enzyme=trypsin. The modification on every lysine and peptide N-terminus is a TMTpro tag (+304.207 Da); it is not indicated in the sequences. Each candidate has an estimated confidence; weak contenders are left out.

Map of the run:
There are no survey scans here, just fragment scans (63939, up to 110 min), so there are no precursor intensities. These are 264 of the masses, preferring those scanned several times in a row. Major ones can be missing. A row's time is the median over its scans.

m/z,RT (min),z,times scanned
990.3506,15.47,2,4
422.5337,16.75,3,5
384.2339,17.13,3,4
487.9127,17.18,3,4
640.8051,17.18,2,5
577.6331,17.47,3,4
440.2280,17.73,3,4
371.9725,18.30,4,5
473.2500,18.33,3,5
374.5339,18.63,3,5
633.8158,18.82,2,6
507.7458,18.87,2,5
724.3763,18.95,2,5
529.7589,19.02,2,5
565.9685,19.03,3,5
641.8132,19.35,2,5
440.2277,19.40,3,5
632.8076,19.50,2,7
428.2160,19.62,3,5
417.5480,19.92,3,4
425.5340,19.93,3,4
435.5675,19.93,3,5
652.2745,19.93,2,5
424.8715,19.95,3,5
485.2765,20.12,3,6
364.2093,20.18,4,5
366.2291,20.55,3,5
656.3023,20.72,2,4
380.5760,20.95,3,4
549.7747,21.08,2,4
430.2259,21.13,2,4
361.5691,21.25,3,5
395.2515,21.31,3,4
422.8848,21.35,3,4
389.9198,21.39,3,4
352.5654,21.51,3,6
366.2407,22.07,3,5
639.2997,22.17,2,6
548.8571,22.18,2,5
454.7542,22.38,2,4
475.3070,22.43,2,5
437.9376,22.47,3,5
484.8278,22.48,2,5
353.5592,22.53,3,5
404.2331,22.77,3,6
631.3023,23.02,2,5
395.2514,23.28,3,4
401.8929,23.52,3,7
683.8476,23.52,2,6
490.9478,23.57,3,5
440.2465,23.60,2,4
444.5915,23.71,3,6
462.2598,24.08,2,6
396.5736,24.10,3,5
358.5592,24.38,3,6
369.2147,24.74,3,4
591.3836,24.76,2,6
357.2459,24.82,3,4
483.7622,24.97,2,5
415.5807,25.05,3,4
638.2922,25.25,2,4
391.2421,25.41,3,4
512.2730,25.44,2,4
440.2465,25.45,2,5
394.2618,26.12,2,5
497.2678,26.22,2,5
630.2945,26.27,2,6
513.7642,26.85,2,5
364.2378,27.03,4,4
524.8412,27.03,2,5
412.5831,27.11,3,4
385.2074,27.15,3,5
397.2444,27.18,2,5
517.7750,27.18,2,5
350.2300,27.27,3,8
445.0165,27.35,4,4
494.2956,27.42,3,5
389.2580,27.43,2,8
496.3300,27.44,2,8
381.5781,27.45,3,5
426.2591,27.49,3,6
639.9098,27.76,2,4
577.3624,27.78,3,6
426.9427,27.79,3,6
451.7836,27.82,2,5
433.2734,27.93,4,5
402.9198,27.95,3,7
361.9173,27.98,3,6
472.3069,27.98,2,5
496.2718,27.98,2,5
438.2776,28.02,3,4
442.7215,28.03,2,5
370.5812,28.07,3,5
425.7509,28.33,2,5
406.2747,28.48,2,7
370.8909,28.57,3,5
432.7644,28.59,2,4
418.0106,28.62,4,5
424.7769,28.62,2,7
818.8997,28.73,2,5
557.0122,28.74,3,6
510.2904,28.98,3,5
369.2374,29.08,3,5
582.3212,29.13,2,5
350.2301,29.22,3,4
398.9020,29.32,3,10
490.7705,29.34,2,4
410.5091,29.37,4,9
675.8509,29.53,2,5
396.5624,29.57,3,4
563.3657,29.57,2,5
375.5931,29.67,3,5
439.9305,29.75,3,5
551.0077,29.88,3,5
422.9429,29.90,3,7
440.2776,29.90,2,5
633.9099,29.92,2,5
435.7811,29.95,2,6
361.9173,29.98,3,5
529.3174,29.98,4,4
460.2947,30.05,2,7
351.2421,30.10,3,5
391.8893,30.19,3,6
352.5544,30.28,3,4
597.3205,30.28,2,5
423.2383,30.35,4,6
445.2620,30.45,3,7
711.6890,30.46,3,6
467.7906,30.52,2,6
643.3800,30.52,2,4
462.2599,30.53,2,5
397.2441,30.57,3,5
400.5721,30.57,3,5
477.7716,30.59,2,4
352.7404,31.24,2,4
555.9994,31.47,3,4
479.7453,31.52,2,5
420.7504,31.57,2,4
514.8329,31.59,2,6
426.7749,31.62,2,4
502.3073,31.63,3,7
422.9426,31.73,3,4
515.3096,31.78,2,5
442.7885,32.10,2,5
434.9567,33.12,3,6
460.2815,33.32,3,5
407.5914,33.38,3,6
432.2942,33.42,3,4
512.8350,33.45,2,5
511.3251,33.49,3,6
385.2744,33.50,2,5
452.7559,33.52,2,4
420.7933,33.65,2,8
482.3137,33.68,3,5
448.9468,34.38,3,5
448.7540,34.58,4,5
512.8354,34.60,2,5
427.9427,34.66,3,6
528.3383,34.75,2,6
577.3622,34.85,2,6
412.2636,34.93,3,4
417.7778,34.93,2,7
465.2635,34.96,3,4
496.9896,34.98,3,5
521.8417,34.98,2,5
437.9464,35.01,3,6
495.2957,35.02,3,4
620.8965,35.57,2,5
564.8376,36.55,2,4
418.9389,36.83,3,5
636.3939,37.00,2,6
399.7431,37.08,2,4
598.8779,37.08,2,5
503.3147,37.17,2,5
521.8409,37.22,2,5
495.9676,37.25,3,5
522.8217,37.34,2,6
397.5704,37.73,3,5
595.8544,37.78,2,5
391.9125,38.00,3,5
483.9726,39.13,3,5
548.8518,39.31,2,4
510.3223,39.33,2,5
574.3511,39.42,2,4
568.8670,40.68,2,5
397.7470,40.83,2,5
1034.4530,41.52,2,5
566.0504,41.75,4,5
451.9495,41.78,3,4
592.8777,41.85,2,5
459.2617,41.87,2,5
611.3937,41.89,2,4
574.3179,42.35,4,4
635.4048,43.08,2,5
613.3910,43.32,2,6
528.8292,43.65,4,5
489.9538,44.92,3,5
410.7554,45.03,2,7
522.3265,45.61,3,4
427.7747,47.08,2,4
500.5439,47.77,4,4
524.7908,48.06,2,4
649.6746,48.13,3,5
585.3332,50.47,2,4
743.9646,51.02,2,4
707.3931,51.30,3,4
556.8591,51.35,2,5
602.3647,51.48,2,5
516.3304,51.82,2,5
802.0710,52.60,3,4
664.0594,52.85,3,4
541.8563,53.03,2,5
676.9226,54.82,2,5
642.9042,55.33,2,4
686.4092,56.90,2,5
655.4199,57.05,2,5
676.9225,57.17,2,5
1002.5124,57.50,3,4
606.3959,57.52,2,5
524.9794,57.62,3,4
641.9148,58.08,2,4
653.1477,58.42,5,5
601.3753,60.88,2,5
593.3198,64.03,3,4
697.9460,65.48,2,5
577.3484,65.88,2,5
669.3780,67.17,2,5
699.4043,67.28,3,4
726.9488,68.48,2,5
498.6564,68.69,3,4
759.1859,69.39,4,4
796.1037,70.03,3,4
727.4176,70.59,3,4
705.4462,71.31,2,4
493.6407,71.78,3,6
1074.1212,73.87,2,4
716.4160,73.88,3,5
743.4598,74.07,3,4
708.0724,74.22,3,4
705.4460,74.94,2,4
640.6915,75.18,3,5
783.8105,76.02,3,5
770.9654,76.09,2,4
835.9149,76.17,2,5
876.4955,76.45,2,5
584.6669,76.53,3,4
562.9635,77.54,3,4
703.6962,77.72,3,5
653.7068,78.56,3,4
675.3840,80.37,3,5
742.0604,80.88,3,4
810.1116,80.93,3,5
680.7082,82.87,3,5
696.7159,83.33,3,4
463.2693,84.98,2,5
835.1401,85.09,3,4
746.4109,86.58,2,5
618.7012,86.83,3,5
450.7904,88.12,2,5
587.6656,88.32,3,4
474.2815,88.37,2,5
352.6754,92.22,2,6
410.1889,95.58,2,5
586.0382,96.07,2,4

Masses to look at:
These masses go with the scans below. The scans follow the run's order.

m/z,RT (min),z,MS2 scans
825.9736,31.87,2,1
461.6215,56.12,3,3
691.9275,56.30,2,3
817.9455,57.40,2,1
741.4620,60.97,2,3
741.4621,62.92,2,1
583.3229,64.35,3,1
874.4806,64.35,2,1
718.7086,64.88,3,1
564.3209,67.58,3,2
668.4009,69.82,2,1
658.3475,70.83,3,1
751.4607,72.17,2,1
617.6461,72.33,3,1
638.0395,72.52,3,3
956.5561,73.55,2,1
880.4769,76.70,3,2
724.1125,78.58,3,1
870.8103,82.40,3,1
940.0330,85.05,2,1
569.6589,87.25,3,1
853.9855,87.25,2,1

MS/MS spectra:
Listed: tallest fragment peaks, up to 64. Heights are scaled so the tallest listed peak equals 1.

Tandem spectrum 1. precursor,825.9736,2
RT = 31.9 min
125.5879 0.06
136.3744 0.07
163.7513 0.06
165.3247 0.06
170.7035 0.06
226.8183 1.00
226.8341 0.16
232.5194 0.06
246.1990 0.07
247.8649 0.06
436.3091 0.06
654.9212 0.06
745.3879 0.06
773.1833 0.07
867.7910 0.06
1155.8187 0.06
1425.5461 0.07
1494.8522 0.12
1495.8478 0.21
Assignment: no peptide assigned

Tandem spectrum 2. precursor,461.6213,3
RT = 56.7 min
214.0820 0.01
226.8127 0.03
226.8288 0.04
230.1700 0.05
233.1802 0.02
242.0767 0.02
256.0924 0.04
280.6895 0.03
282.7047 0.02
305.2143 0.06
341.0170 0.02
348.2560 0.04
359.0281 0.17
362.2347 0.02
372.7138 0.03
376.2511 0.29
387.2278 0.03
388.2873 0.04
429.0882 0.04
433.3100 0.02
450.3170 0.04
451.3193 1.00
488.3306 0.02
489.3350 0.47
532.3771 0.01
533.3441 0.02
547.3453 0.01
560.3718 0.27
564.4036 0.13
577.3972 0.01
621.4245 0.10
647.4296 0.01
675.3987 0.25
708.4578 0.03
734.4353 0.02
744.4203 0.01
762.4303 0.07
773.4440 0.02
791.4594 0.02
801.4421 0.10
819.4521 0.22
Assignment: ALADSGLK (prob. 99%)
Fragment matches: y2++ = 282.7047, cleaved tag = 305.2143, a1 = 348.2560, b1 = 376.2511, y1-H2O = 433.3100, y1 = 451.3193, b2 = 489.3350, a3 = 532.3771, b3 = 560.3718, y2 = 564.4036, y3 = 621.4245, b4 = 675.3987, y4 = 708.4578, a5 = 734.4353, b5-H2O = 744.4203, b5 = 762.4303, a6 = 791.4594, b6-H2O = 801.4421, b6 = 819.4521

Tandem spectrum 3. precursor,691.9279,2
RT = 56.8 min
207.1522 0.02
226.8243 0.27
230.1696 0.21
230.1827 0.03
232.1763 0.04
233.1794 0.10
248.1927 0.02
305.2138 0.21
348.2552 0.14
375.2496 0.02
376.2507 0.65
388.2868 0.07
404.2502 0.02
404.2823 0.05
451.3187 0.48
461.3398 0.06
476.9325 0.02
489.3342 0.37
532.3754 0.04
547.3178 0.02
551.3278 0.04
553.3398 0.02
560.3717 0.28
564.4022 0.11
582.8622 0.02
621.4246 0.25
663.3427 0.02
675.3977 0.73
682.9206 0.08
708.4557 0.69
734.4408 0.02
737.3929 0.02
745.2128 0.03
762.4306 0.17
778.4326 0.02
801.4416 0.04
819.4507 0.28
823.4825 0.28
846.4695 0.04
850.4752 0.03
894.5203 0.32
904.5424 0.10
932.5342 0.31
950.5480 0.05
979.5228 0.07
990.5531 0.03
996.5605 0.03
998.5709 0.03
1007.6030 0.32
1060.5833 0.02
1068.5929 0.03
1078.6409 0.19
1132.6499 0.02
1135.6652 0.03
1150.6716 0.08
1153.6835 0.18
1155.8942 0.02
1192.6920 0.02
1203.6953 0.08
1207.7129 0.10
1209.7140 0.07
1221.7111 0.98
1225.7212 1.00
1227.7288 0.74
Same neutral mass as scan 2, at another charge and at about the same time. Recurring here: that scan's b3, b4, b5, b6, y1, y2, y3 and y4.
Assignment: ALADSGLK (prob. 99%)
Fragment matches: cleaved tag = 305.2138, a1 = 348.2552, b1 = 376.2507, y1 = 451.3187, a2 = 461.3398, b2 = 489.3342, a3 = 532.3754, b3 = 560.3717, y2 = 564.4022, y3 = 621.4246, b4 = 675.3977, precursor-H2O++ = 682.9206, y4 = 708.4557, b5 = 762.4306, b6-H2O = 801.4416, b6 = 819.4507, y5 = 823.4825, y6 = 894.5203, a7 = 904.5424, b7 = 932.5342, y7 = 1007.6030

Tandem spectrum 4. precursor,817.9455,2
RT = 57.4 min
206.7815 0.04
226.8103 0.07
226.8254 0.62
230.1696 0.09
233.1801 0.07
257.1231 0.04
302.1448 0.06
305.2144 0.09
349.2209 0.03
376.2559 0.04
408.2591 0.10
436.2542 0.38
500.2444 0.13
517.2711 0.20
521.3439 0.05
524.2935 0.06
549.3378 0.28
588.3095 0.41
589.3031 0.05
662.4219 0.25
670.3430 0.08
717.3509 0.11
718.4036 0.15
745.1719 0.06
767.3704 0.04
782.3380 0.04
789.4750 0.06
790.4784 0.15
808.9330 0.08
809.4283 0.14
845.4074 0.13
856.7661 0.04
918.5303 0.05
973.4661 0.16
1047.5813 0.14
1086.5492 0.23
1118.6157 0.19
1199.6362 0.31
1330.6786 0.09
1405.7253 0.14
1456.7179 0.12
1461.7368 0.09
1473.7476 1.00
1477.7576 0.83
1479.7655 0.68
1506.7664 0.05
Assignment: MLLQQEAPTSGR (prob. 99%)
Fragment matches: int(QQ) = 257.1231, y3-NH3 = 302.1448, cleaved tag = 305.2144, a1 = 408.2591, b1 = 436.2542, y5-NH3 = 500.2444, y5 = 517.2711, a2 = 521.3439, b2 = 549.3378, y6 = 588.3095, b3 = 662.4219, y7 = 717.3509, b4 = 790.4784, precursor-H2O++ = 808.9330, precursor-NH3++ = 809.4283, y8 = 845.4074, b5 = 918.5303, y9 = 973.4661, b6 = 1047.5813, y10 = 1086.5492, b7 = 1118.6157, y11 = 1199.6362

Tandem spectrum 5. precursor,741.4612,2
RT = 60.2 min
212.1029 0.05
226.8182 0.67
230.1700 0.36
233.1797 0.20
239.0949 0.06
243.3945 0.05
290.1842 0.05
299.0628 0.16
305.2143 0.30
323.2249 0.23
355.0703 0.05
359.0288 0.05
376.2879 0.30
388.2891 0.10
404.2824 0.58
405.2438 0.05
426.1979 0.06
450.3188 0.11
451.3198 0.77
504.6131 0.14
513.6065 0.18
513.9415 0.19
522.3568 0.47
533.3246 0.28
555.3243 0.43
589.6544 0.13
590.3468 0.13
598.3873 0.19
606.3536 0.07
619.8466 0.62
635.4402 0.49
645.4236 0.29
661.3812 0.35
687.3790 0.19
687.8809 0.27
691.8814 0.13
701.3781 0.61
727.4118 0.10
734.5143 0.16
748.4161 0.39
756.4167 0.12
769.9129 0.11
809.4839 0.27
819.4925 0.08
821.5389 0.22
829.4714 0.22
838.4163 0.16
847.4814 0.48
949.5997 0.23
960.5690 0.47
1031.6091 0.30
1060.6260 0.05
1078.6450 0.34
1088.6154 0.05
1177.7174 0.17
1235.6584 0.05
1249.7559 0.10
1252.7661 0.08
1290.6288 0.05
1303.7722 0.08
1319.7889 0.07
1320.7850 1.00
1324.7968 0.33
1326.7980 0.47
Assignment: VEGASVLAK (prob. 99%)
Fragment matches: cleaved tag = 305.2143, a1 = 376.2879, b1 = 404.2824, y1 = 451.3198, y2 = 522.3568, b2 = 533.3246, b3 = 590.3468, y3 = 635.4402, b4 = 661.3812, y4 = 734.5143, b5 = 748.4161, a6 = 819.4925, y5 = 821.5389, b6-H2O = 829.4714, b6 = 847.4814, y7 = 949.5997, b7 = 960.5690, b8 = 1031.6091, y8-H2O = 1060.6260, y8 = 1078.6450

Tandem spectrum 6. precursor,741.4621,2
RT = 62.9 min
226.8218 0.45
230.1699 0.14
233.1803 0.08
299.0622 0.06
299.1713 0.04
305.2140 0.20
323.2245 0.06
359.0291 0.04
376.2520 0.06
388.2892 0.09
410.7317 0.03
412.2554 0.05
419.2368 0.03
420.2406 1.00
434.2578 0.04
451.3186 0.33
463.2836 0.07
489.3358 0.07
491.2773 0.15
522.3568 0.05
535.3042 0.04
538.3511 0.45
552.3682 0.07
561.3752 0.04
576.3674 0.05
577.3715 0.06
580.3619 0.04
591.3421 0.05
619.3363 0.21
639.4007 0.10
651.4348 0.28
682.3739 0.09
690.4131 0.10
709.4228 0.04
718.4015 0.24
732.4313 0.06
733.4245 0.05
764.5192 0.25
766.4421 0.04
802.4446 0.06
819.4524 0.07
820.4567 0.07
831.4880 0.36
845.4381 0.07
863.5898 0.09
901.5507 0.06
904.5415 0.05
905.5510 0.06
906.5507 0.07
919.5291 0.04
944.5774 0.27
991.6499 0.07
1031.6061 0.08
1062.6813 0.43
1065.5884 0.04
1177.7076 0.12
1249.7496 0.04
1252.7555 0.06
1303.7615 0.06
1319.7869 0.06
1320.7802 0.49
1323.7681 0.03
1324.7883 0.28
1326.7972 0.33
Assignment: N[Deamidated]AQVLISK (prob. 99%)
Fragment matches: int(AQV) = 299.1713, cleaved tag = 305.2140, int(AQVL) = 412.2554, b1 = 420.2406, y1 = 451.3186, a2 = 463.2836, b2 = 491.2773, y2 = 538.3511, a3 = 591.3421, b3 = 619.3363, y3 = 651.4348, a4 = 690.4131, b4 = 718.4015, y4 = 764.5192, b5 = 831.4880, y5 = 863.5898, b6 = 944.5774, y6 = 991.6499, b7 = 1031.6061, y7 = 1062.6813

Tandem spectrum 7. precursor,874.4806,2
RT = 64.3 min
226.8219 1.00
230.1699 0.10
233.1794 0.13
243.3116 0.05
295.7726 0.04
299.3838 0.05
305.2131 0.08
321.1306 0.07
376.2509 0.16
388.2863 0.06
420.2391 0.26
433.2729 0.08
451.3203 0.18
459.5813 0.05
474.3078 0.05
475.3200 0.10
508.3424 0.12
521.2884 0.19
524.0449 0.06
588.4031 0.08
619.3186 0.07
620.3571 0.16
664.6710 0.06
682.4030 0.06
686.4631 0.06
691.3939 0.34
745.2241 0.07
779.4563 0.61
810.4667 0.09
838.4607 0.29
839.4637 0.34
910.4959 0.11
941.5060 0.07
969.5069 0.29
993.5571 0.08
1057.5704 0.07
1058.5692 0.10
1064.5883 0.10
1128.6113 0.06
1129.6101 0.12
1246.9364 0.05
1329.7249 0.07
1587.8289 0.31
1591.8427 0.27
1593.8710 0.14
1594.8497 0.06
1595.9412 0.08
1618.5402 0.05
Assignment: DTVAFMPSSGK (prob. 99%)
Fragment matches: cleaved tag = 305.2131, b1 = 420.2391, y1 = 451.3203, y2 = 508.3424, b2 = 521.2884, b3 = 620.3571, y4 = 682.4030, b4 = 691.3939, y5 = 779.4563, a5 = 810.4667, b5 = 838.4607, y6 = 910.4959, a6 = 941.5060, b6 = 969.5069, y7 = 1057.5704, y8 = 1128.6113

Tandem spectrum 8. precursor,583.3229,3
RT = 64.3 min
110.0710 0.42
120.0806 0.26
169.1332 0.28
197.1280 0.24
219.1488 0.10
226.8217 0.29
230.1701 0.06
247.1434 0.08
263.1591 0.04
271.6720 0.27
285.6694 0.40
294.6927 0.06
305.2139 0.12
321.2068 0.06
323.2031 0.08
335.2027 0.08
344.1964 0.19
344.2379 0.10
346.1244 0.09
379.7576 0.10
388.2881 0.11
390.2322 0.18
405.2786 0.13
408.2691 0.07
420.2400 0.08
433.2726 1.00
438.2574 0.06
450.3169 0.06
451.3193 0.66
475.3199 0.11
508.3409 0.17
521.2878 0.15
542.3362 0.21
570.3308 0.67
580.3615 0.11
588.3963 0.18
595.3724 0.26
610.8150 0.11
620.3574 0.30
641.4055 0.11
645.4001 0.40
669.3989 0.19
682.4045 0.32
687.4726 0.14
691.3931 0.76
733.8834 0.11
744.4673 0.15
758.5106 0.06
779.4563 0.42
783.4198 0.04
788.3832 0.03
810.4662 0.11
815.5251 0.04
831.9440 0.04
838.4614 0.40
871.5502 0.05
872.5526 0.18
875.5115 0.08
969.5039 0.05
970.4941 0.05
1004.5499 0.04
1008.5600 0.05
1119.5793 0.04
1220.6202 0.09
Same neutral mass as scan 7, in a different charge state and at about the same time. Recurring here: scan 7's b3, b4, b5, b6, y1, y2, y4 and y5.
Assignment: DTVAFMPSSGK (prob. 99%)
Fragment matches: Imm-F = 120.0806, cleaved tag = 305.2139, y5++ = 390.2322, b1 = 420.2400, y1 = 451.3193, y2 = 508.3409, b2 = 521.2878, y3 = 595.3724, b3 = 620.3574, y4 = 682.4045, b4 = 691.3931, y5 = 779.4563, a5 = 810.4662, b5 = 838.4614, b6 = 969.5039
Probably mixed in: QHVPVFVTDEMVGHK, 4+, precursor 583.57. Ions: b2 = 570.3308, y3 = 645.4001, b3 = 669.3989, y4 = 744.4673, y5 = 875.5115, y6 = 1004.5499, y7 = 1119.5793, y8 = 1220.6202

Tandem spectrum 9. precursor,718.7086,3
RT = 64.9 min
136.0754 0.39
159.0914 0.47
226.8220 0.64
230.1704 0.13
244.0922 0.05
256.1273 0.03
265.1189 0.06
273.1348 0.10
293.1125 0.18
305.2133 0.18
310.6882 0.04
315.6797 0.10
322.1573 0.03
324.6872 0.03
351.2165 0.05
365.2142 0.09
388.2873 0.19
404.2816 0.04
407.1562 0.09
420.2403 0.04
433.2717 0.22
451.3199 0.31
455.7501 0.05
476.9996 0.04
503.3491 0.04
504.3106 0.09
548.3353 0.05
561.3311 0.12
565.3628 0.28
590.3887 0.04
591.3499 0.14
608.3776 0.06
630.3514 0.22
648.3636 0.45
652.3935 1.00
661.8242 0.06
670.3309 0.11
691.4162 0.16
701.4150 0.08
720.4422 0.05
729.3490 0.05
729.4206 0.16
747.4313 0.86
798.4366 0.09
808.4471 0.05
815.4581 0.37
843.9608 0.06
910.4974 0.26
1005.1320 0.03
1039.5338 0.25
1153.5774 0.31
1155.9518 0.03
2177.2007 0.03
Assignment: QAGSVYENWYSNK (prob. 99%)
Fragment matches: Imm-Y = 136.0754, Imm-W = 159.0914, int(EN) = 244.0922, int(YE-CO) = 265.1189, int(YE) = 293.1125, cleaved tag = 305.2133, int(YEN) = 407.1562, b1 = 433.2717, y1 = 451.3199, b2 = 504.3106, y2-NH3 = 548.3353, b3 = 561.3311, y2 = 565.3628, b4-H2O = 630.3514, b4 = 648.3636, y3 = 652.3935, b5-H2O = 729.4206, b5 = 747.4313, y4-NH3 = 798.4366, y4 = 815.4581, b6 = 910.4974, b7 = 1039.5338, b8 = 1153.5774

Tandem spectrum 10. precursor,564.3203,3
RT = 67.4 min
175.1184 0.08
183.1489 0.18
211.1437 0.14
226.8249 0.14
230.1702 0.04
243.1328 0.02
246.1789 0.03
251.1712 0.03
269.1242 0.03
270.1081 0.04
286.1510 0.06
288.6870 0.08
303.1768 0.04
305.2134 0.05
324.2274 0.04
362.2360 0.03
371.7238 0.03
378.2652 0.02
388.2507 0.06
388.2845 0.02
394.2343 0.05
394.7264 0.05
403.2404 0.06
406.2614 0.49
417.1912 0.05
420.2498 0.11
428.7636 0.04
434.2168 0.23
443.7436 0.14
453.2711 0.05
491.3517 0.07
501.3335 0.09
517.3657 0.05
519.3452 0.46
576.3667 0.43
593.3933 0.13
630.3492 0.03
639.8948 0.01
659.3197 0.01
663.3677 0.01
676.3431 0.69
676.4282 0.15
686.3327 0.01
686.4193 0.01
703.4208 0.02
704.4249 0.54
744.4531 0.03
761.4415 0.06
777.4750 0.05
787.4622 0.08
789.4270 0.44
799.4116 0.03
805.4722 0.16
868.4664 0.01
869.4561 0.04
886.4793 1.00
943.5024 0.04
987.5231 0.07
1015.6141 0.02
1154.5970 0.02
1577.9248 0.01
Assignment: TIGQTPLIEMQR (prob. 99%)
Fragment matches: y1 = 175.1184, int(PL-CO) = 183.1489, int(PL) = 211.1437, int(IE) = 243.1328, y2-NH3 = 286.1510, y2 = 303.1768, cleaved tag = 305.2134, int(PLI) = 324.2274, a1 = 378.2652, b1 = 406.2614, y3-NH3 = 417.1912, y3 = 434.2168, y7++ = 443.7436, int(PLIE) = 453.2711, a2 = 491.3517, b2-H2O = 501.3335, b2 = 519.3452, b3 = 576.3667, y5-NH3 = 659.3197, y5 = 676.3431, a4 = 676.4282, b4-H2O = 686.4193, b4 = 704.4249, a5 = 777.4750, b5-H2O = 787.4622, y6 = 789.4270, b5 = 805.4722, y7-H2O = 868.4664, y7-NH3 = 869.4561, y7 = 886.4793, y8 = 987.5231, b7 = 1015.6141, y10-H2O = 1154.5970

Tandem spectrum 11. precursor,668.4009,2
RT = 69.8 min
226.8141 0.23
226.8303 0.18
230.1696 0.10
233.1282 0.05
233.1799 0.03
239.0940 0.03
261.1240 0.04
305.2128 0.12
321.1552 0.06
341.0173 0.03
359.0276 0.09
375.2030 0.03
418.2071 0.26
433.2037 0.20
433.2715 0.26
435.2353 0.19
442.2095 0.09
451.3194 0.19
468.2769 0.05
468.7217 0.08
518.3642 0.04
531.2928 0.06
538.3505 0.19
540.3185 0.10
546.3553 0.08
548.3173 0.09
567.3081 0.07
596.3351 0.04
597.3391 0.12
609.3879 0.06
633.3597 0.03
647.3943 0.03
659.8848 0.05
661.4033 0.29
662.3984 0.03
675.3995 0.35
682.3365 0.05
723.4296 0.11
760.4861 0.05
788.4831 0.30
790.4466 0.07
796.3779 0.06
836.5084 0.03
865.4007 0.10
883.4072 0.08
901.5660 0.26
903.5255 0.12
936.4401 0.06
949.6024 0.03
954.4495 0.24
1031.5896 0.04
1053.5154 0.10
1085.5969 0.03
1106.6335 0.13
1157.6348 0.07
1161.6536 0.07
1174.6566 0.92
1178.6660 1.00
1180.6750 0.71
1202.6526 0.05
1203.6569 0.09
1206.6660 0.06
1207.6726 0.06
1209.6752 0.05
Assignment: QIEILPYR (prob. 99%)
Fragment matches: cleaved tag = 305.2128, y2-NH3 = 321.1552, y3-NH3 = 418.2071, b1 = 433.2715, y3 = 435.2353, a2 = 518.3642, y4-NH3 = 531.2928, b2 = 546.3553, y4 = 548.3173, precursor-NH3++ = 659.8848, y5 = 661.4033, b3 = 675.3995, a4 = 760.4861, b4 = 788.4831, y6 = 790.4466, b5 = 901.5660, y7 = 903.5255
Probably mixed in: FDDNSAVLINASK, 3+, precursor 668.04. Ions: y1 = 451.3194, y2 = 538.3505, b2 = 567.3081, y3 = 609.3879, b3 = 682.3365, y4 = 723.4296, b4 = 796.3779, b5 = 883.4072, y6 = 949.6024, b6 = 954.4495, b7 = 1053.5154

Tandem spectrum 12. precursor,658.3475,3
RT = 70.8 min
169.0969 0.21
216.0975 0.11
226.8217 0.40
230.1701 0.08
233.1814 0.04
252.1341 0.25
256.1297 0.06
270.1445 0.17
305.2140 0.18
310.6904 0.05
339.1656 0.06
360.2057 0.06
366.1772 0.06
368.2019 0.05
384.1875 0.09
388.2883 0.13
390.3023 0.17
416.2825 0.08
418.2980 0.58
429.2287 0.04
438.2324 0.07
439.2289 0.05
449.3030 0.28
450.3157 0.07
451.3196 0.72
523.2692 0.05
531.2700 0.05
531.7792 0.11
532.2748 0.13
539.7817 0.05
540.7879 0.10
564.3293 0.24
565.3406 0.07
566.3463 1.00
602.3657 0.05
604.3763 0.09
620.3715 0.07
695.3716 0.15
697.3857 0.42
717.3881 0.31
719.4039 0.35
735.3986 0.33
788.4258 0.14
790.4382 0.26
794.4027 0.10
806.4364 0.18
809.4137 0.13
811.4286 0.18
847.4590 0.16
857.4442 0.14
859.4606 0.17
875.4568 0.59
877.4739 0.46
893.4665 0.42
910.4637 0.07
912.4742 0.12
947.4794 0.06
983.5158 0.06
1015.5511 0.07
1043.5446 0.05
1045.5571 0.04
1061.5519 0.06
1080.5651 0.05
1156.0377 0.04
Assignment: IWDSSPATNMDK (prob. 99%)
Fragment matches: int(PA) = 169.0969, int(TN) = 216.0975, int(PAT-H2O) = 252.1341, int(SPA) = 256.1297, int(PAT) = 270.1445, cleaved tag = 305.2140, int(PATN) = 384.1875, a1 = 390.3023, b1 = 418.2980, y1 = 451.3196, y7-H2O++ = 531.7792, y7-NH3++ = 532.2748, y7++ = 540.7879, y2 = 566.3463, b2 = 604.3763, y3 = 697.3857, b3 = 719.4039, b4-H2O = 788.4258, y4-NH3 = 794.4027, b4 = 806.4364, y4 = 811.4286, b5-H2O = 875.4568, b5 = 893.4665, y5 = 912.4742, y6 = 983.5158, b7-H2O = 1043.5446, b7 = 1061.5519, y7 = 1080.5651

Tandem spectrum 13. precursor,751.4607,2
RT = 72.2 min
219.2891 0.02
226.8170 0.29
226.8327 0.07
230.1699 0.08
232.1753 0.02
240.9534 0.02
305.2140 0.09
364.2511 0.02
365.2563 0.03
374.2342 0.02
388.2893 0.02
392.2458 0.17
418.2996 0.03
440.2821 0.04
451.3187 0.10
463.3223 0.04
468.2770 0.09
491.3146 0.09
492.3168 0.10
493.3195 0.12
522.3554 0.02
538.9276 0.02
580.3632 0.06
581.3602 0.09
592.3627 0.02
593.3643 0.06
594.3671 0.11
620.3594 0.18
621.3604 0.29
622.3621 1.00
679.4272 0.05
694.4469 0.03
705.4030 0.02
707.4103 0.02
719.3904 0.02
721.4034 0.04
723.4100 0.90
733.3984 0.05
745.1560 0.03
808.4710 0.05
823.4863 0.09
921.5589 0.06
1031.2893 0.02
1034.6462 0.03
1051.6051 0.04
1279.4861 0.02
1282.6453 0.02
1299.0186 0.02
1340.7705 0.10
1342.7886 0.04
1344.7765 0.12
Assignment: YILEVEK (prob. 90%)
Fragment matches: cleaved tag = 305.2140, a1 = 440.2821, y1 = 451.3187, b1 = 468.2770, y2 = 580.3632, b2 = 581.3602, y3 = 679.4272, b3 = 694.4469, y4 = 808.4710, b4 = 823.4863, y5 = 921.5589, y6 = 1034.6462, b6 = 1051.6051

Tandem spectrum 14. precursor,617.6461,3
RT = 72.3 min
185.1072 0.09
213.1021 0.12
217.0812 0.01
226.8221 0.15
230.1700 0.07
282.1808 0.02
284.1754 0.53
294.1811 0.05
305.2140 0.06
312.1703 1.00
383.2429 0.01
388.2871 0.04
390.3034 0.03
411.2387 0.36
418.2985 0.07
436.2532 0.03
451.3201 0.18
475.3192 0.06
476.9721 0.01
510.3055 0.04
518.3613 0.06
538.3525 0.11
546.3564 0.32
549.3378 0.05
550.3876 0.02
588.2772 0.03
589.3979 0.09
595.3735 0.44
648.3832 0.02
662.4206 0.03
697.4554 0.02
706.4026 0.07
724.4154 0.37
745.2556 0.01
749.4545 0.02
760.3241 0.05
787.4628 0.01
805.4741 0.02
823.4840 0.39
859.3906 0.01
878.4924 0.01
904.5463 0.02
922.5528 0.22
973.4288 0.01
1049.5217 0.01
Assignment: MLLSENVGDYSYR (prob. 90%)
Fragment matches: cleaved tag = 305.2140, b1 = 436.2532, b2 = 549.3378, y4 = 588.2772, b3 = 662.4206, b4 = 749.4545, y6 = 760.3241, y7 = 859.3906, b5 = 878.4924, y8 = 973.4288

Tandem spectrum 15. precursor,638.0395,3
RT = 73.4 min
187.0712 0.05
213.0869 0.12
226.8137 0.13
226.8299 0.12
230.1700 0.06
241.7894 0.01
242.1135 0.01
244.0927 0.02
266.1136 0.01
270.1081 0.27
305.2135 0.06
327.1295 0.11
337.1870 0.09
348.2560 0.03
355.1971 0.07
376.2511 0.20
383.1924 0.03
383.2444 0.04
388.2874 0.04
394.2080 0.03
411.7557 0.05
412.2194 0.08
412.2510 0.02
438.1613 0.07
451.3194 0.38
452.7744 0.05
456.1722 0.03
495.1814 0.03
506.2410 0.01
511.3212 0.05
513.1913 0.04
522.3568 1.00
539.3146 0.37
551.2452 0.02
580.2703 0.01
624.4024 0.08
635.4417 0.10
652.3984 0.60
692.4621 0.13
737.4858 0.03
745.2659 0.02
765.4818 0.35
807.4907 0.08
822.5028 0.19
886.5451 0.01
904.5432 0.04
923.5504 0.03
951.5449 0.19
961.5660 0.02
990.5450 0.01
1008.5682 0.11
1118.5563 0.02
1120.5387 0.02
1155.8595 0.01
Assignment: AYILGEGPDGIAK (prob. 99%)
Fragment matches: int(GE) = 187.0712, int(PD) = 213.0869, int(GEG) = 244.0927, int(GPD) = 270.1081, cleaved tag = 305.2135, int(GPDG) = 327.1295, a1 = 348.2560, b1 = 376.2511, int(PDGI) = 383.1924, y1 = 451.3194, y6++ = 452.7744, a2 = 511.3212, y2 = 522.3568, b2 = 539.3146, a3 = 624.4024, y3 = 635.4417, b3 = 652.3984, y4 = 692.4621, a4 = 737.4858, b4 = 765.4818, y5 = 807.4907, b5 = 822.5028, y6 = 904.5432, a6 = 923.5504, b6 = 951.5449, y7 = 961.5660, b7 = 1008.5682

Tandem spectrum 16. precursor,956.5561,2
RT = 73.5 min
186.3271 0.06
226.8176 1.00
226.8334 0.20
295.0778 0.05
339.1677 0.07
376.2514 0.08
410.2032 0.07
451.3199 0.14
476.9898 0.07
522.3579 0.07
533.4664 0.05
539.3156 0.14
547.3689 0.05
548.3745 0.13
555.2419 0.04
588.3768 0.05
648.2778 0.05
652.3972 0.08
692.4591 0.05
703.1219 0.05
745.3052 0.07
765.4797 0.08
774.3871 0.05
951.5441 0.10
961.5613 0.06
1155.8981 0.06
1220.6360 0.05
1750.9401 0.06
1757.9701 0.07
The same neutral mass as scan 15, at another charge and at about the same time. The peaks in common include that scan's b2, b3, b4, b6, y1, y2, y4 and y7.
Assignment: AYILGEGPDGIAK (prob. 99%)
Fragment matches: b1 = 376.2514, y1 = 451.3199, y2 = 522.3579, b2 = 539.3156, b3 = 652.3972, y4 = 692.4591, b4 = 765.4797, b6 = 951.5441, y7 = 961.5613, b9 = 1220.6360

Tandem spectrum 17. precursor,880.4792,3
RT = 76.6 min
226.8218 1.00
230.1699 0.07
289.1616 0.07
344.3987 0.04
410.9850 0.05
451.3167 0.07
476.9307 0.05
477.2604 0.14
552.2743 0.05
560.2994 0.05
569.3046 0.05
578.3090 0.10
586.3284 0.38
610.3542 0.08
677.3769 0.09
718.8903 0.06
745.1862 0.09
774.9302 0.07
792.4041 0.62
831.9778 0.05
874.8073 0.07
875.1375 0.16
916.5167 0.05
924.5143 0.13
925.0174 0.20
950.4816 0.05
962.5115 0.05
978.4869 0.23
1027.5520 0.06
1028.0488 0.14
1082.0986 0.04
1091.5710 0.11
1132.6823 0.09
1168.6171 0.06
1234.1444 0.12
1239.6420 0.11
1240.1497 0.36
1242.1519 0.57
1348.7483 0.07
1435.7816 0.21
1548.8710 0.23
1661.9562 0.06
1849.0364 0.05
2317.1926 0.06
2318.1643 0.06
Assignment: GDTVDWILSESNKPTVNR (prob. 99%)
Fragment matches: y2 = 289.1616, b2 = 477.2604, b3-H2O = 560.2994, y5-NH3 = 569.3046, b3 = 578.3090, y5 = 586.3284, y8++ = 610.3542, b4 = 677.3769, y11++ = 774.9302, b5 = 792.4041, precursor-NH3+++ = 874.8073, precursor-NH3+++ M+1 = 875.1375, y13++ = 924.5143, y13++ M+1 = 925.0174, b6 = 978.4869, b13++ = 1027.5520, b13++ M+1 = 1028.0488, y16++ = 1082.0986, b7 = 1091.5710, y7 = 1132.6823, y9 = 1348.7483, y10 = 1435.7816, y11 = 1548.8710, y12 = 1661.9562

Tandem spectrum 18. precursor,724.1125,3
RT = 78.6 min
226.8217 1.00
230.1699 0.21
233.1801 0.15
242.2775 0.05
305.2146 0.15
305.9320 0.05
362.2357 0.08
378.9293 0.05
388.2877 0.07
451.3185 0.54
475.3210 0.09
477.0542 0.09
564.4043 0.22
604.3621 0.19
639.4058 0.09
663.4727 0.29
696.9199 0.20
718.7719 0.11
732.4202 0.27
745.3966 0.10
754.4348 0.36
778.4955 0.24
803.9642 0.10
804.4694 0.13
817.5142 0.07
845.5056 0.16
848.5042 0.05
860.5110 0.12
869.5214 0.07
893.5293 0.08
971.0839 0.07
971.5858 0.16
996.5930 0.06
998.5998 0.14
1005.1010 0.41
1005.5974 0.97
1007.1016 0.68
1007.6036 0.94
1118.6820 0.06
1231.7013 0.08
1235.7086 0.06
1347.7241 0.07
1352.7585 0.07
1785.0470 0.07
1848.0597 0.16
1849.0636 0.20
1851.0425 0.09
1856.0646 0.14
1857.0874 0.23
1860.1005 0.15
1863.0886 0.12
Assignment: GLEQIKDDVLK (prob. 99%)
Fragment matches: cleaved tag = 305.2146, b1 = 362.2357, y1 = 451.3185, b2 = 475.3210, y2 = 564.4043, b3 = 604.3621, b6++ = 639.4058, y3 = 663.4727, b7++ = 696.9199, b4 = 732.4202, b8++ = 754.4348, y4 = 778.4955, b9++ = 803.9642, b9++ M+1 = 804.4694, a5 = 817.5142, b5 = 845.5056, y9++ = 848.5042, b10++ = 860.5110, y5 = 893.5293

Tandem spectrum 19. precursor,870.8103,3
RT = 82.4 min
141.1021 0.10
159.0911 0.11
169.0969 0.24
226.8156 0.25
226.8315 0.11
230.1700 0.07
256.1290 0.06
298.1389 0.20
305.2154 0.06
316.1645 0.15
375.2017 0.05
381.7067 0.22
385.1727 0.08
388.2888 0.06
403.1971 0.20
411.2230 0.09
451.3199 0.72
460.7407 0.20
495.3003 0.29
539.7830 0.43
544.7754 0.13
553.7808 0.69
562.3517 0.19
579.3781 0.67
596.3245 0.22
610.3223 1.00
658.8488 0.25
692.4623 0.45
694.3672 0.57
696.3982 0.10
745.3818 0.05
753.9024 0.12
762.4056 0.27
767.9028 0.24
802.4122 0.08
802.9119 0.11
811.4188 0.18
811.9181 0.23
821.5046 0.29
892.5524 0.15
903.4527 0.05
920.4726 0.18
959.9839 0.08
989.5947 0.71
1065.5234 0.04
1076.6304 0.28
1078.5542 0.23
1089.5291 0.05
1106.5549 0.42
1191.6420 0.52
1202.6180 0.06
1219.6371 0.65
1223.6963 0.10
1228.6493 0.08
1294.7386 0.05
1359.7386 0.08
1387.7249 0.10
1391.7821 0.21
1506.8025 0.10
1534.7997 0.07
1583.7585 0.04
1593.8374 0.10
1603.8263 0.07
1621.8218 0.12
Assignment: RGEDASWLPAFSPAELQK (prob. 99%)
Fragment matches: int(PA-CO) = 141.1021, Imm-W = 159.0911, int(PA) = 169.0969, int(SPA) = 256.1290, int(PAE) = 298.1389, cleaved tag = 305.2154, int(PAF) = 316.1645, b4++ = 381.7067, int(SPAE) = 385.1727, int(PAFS) = 403.1971, int(PAEL) = 411.2230, y1 = 451.3199, b6++ = 460.7407, y6++ = 495.3003, b7-H2O++ = 544.7754, b7++ = 553.7808, y2-NH3 = 562.3517, y2 = 579.3781, b8++ = 610.3223, b9++ = 658.8488, y3 = 692.4623, b10++ = 694.3672, y10++ = 696.3982, b4-NH3 = 745.3818, b4 = 762.4056, b11++ = 767.9028, b12-H2O++ = 802.4122, b12-NH3++ = 802.9119, b12++ = 811.4188, b12++ M+1 = 811.9181, y4 = 821.5046, b6-NH3 = 903.4527, b6 = 920.4726, b15++ = 959.9839, y6 = 989.5947, y7 = 1076.6304, a7 = 1078.5542, b7-NH3 = 1089.5291, b7 = 1106.5549, a8 = 1191.6420, b8-NH3 = 1202.6180, b8 = 1219.6371, y8 = 1223.6963, y9 = 1294.7386, a10 = 1359.7386, b10 = 1387.7249, y10 = 1391.7821, a11 = 1506.8025, b11 = 1534.7997, a12 = 1593.8374, b12-H2O = 1603.8263, b12 = 1621.8218

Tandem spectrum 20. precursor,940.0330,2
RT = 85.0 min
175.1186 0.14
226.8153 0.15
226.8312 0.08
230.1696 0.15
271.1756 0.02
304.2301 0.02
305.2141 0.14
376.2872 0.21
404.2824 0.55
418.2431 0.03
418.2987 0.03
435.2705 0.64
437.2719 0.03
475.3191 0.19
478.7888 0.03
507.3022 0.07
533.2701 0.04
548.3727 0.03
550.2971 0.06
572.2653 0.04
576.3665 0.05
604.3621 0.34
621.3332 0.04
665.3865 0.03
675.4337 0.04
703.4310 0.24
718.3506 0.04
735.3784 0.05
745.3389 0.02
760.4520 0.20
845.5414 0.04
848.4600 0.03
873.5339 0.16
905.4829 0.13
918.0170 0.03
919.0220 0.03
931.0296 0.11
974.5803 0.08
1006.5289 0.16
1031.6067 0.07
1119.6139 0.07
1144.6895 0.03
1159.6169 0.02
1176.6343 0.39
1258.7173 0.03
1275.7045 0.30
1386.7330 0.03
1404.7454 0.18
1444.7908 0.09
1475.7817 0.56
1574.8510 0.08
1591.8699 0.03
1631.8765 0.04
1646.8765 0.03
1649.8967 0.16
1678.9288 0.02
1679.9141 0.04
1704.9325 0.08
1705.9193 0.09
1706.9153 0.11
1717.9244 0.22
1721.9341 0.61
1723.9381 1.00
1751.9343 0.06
Assignment: VAEVGITGLNADFLR (prob. 99%)
Fragment matches: y1 = 175.1186, y2-NH3 = 271.1756, cleaved tag = 305.2141, a1 = 376.2872, b1 = 404.2824, y3-NH3 = 418.2431, y3 = 435.2705, b2 = 475.3191, y4-NH3 = 533.2701, y4 = 550.2971, a3 = 576.3665, b3 = 604.3621, y5 = 621.3332, a4 = 675.4337, b4 = 703.4310, y6-NH3 = 718.3506, y6 = 735.3784, b5 = 760.4520, a6 = 845.5414, y7 = 848.4600, b6 = 873.5339, y8 = 905.4829, precursor-H2O++ = 931.0296, b7 = 974.5803, y9 = 1006.5289, b8 = 1031.6067, y10 = 1119.6139, b9 = 1144.6895, y11-NH3 = 1159.6169, y11 = 1176.6343, y12 = 1275.7045, y13-H2O = 1386.7330, y13 = 1404.7454, b12 = 1444.7908, y14 = 1475.7817, b13 = 1591.8699, b14 = 1704.9325

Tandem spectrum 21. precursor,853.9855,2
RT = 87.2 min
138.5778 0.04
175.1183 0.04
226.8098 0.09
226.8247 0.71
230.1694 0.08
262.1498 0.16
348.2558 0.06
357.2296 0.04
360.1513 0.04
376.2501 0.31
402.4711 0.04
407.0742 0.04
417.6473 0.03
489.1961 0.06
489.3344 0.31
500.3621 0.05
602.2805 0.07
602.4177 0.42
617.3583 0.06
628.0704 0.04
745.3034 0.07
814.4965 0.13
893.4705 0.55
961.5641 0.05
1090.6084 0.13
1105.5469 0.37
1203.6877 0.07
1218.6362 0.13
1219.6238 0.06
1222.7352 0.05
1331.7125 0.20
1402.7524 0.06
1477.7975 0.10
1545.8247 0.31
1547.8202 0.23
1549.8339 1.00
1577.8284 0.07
Assignment: ALLPDFEIIESR (prob. 99%)
Fragment matches: y1 = 175.1183, y2 = 262.1498, a1 = 348.2558, int(PDF) = 360.1513, b1 = 376.2501, int(PDFE) = 489.1961, b2 = 489.3344, int(PDFEI) = 602.2805, b3 = 602.4177, y5 = 617.3583, b5 = 814.4965, y7 = 893.4705, b6 = 961.5641, b7 = 1090.6084, y9 = 1105.5469, b8 = 1203.6877, y10 = 1218.6362, y11 = 1331.7125

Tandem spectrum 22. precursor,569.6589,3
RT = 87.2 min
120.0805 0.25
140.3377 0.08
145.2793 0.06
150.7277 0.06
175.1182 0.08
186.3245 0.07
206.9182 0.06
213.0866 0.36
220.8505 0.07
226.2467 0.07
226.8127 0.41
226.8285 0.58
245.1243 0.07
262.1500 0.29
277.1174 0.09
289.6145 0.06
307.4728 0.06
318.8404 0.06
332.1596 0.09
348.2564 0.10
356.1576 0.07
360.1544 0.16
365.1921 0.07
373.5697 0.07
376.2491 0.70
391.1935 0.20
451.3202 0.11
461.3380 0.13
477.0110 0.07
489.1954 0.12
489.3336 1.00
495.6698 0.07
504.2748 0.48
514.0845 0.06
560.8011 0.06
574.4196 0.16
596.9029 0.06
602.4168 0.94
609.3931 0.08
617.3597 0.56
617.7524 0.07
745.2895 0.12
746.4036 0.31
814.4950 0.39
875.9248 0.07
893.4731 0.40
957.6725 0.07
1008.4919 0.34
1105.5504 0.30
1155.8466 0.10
The same neutral mass as scan 21, in a different charge state and at about the same time. The peaks in common include that scan's b2, b3, b5, y1, y2, y5, y7 and y9.
Assignment: ALLPDFEIIESR (prob. 99%)
Fragment matches: Imm-F = 120.0805, y1 = 175.1182, int(PD) = 213.0866, y2-NH3 = 245.1243, y2 = 262.1500, int(FE) = 277.1174, a1 = 348.2564, int(PDF) = 360.1544, y6-NH3++ = 365.1921, b1 = 376.2491, y3 = 391.1935, a2 = 461.3380, int(PDFE) = 489.1954, b2 = 489.3336, y4 = 504.2748, a3 = 574.4196, b3 = 602.4168, y5 = 617.3597, y6 = 746.4036, b5 = 814.4950, y7 = 893.4731, y8 = 1008.4919, y9 = 1105.5504

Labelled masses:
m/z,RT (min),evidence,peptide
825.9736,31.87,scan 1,no label
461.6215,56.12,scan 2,ALADSGLK
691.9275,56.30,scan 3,ALADSGLK
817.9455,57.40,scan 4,MLLQQEAPTSGR
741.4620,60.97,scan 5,VEGASVLAK
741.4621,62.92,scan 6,N[Deamidated]AQVLISK
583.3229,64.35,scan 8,DTVAFMPSSGK
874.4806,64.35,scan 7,DTVAFMPSSGK
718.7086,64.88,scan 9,QAGSVYENWYSNK
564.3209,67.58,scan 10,TIGQTPLIEMQR
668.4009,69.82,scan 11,QIEILPYR
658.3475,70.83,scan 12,IWDSSPATNMDK
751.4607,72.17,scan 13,YILEVEK
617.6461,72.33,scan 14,MLLSENVGDYSYR
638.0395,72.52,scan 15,AYILGEGPDGIAK
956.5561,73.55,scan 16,AYILGEGPDGIAK
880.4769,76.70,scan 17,GDTVDWILSESNKPTVNR
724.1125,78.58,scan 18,GLEQIKDDVLK
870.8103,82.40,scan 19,RGEDASWLPAFSPAELQK
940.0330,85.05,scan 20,VAEVGITGLNADFLR
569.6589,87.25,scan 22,ALLPDFEIIESR
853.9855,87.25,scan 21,ALLPDFEIIESR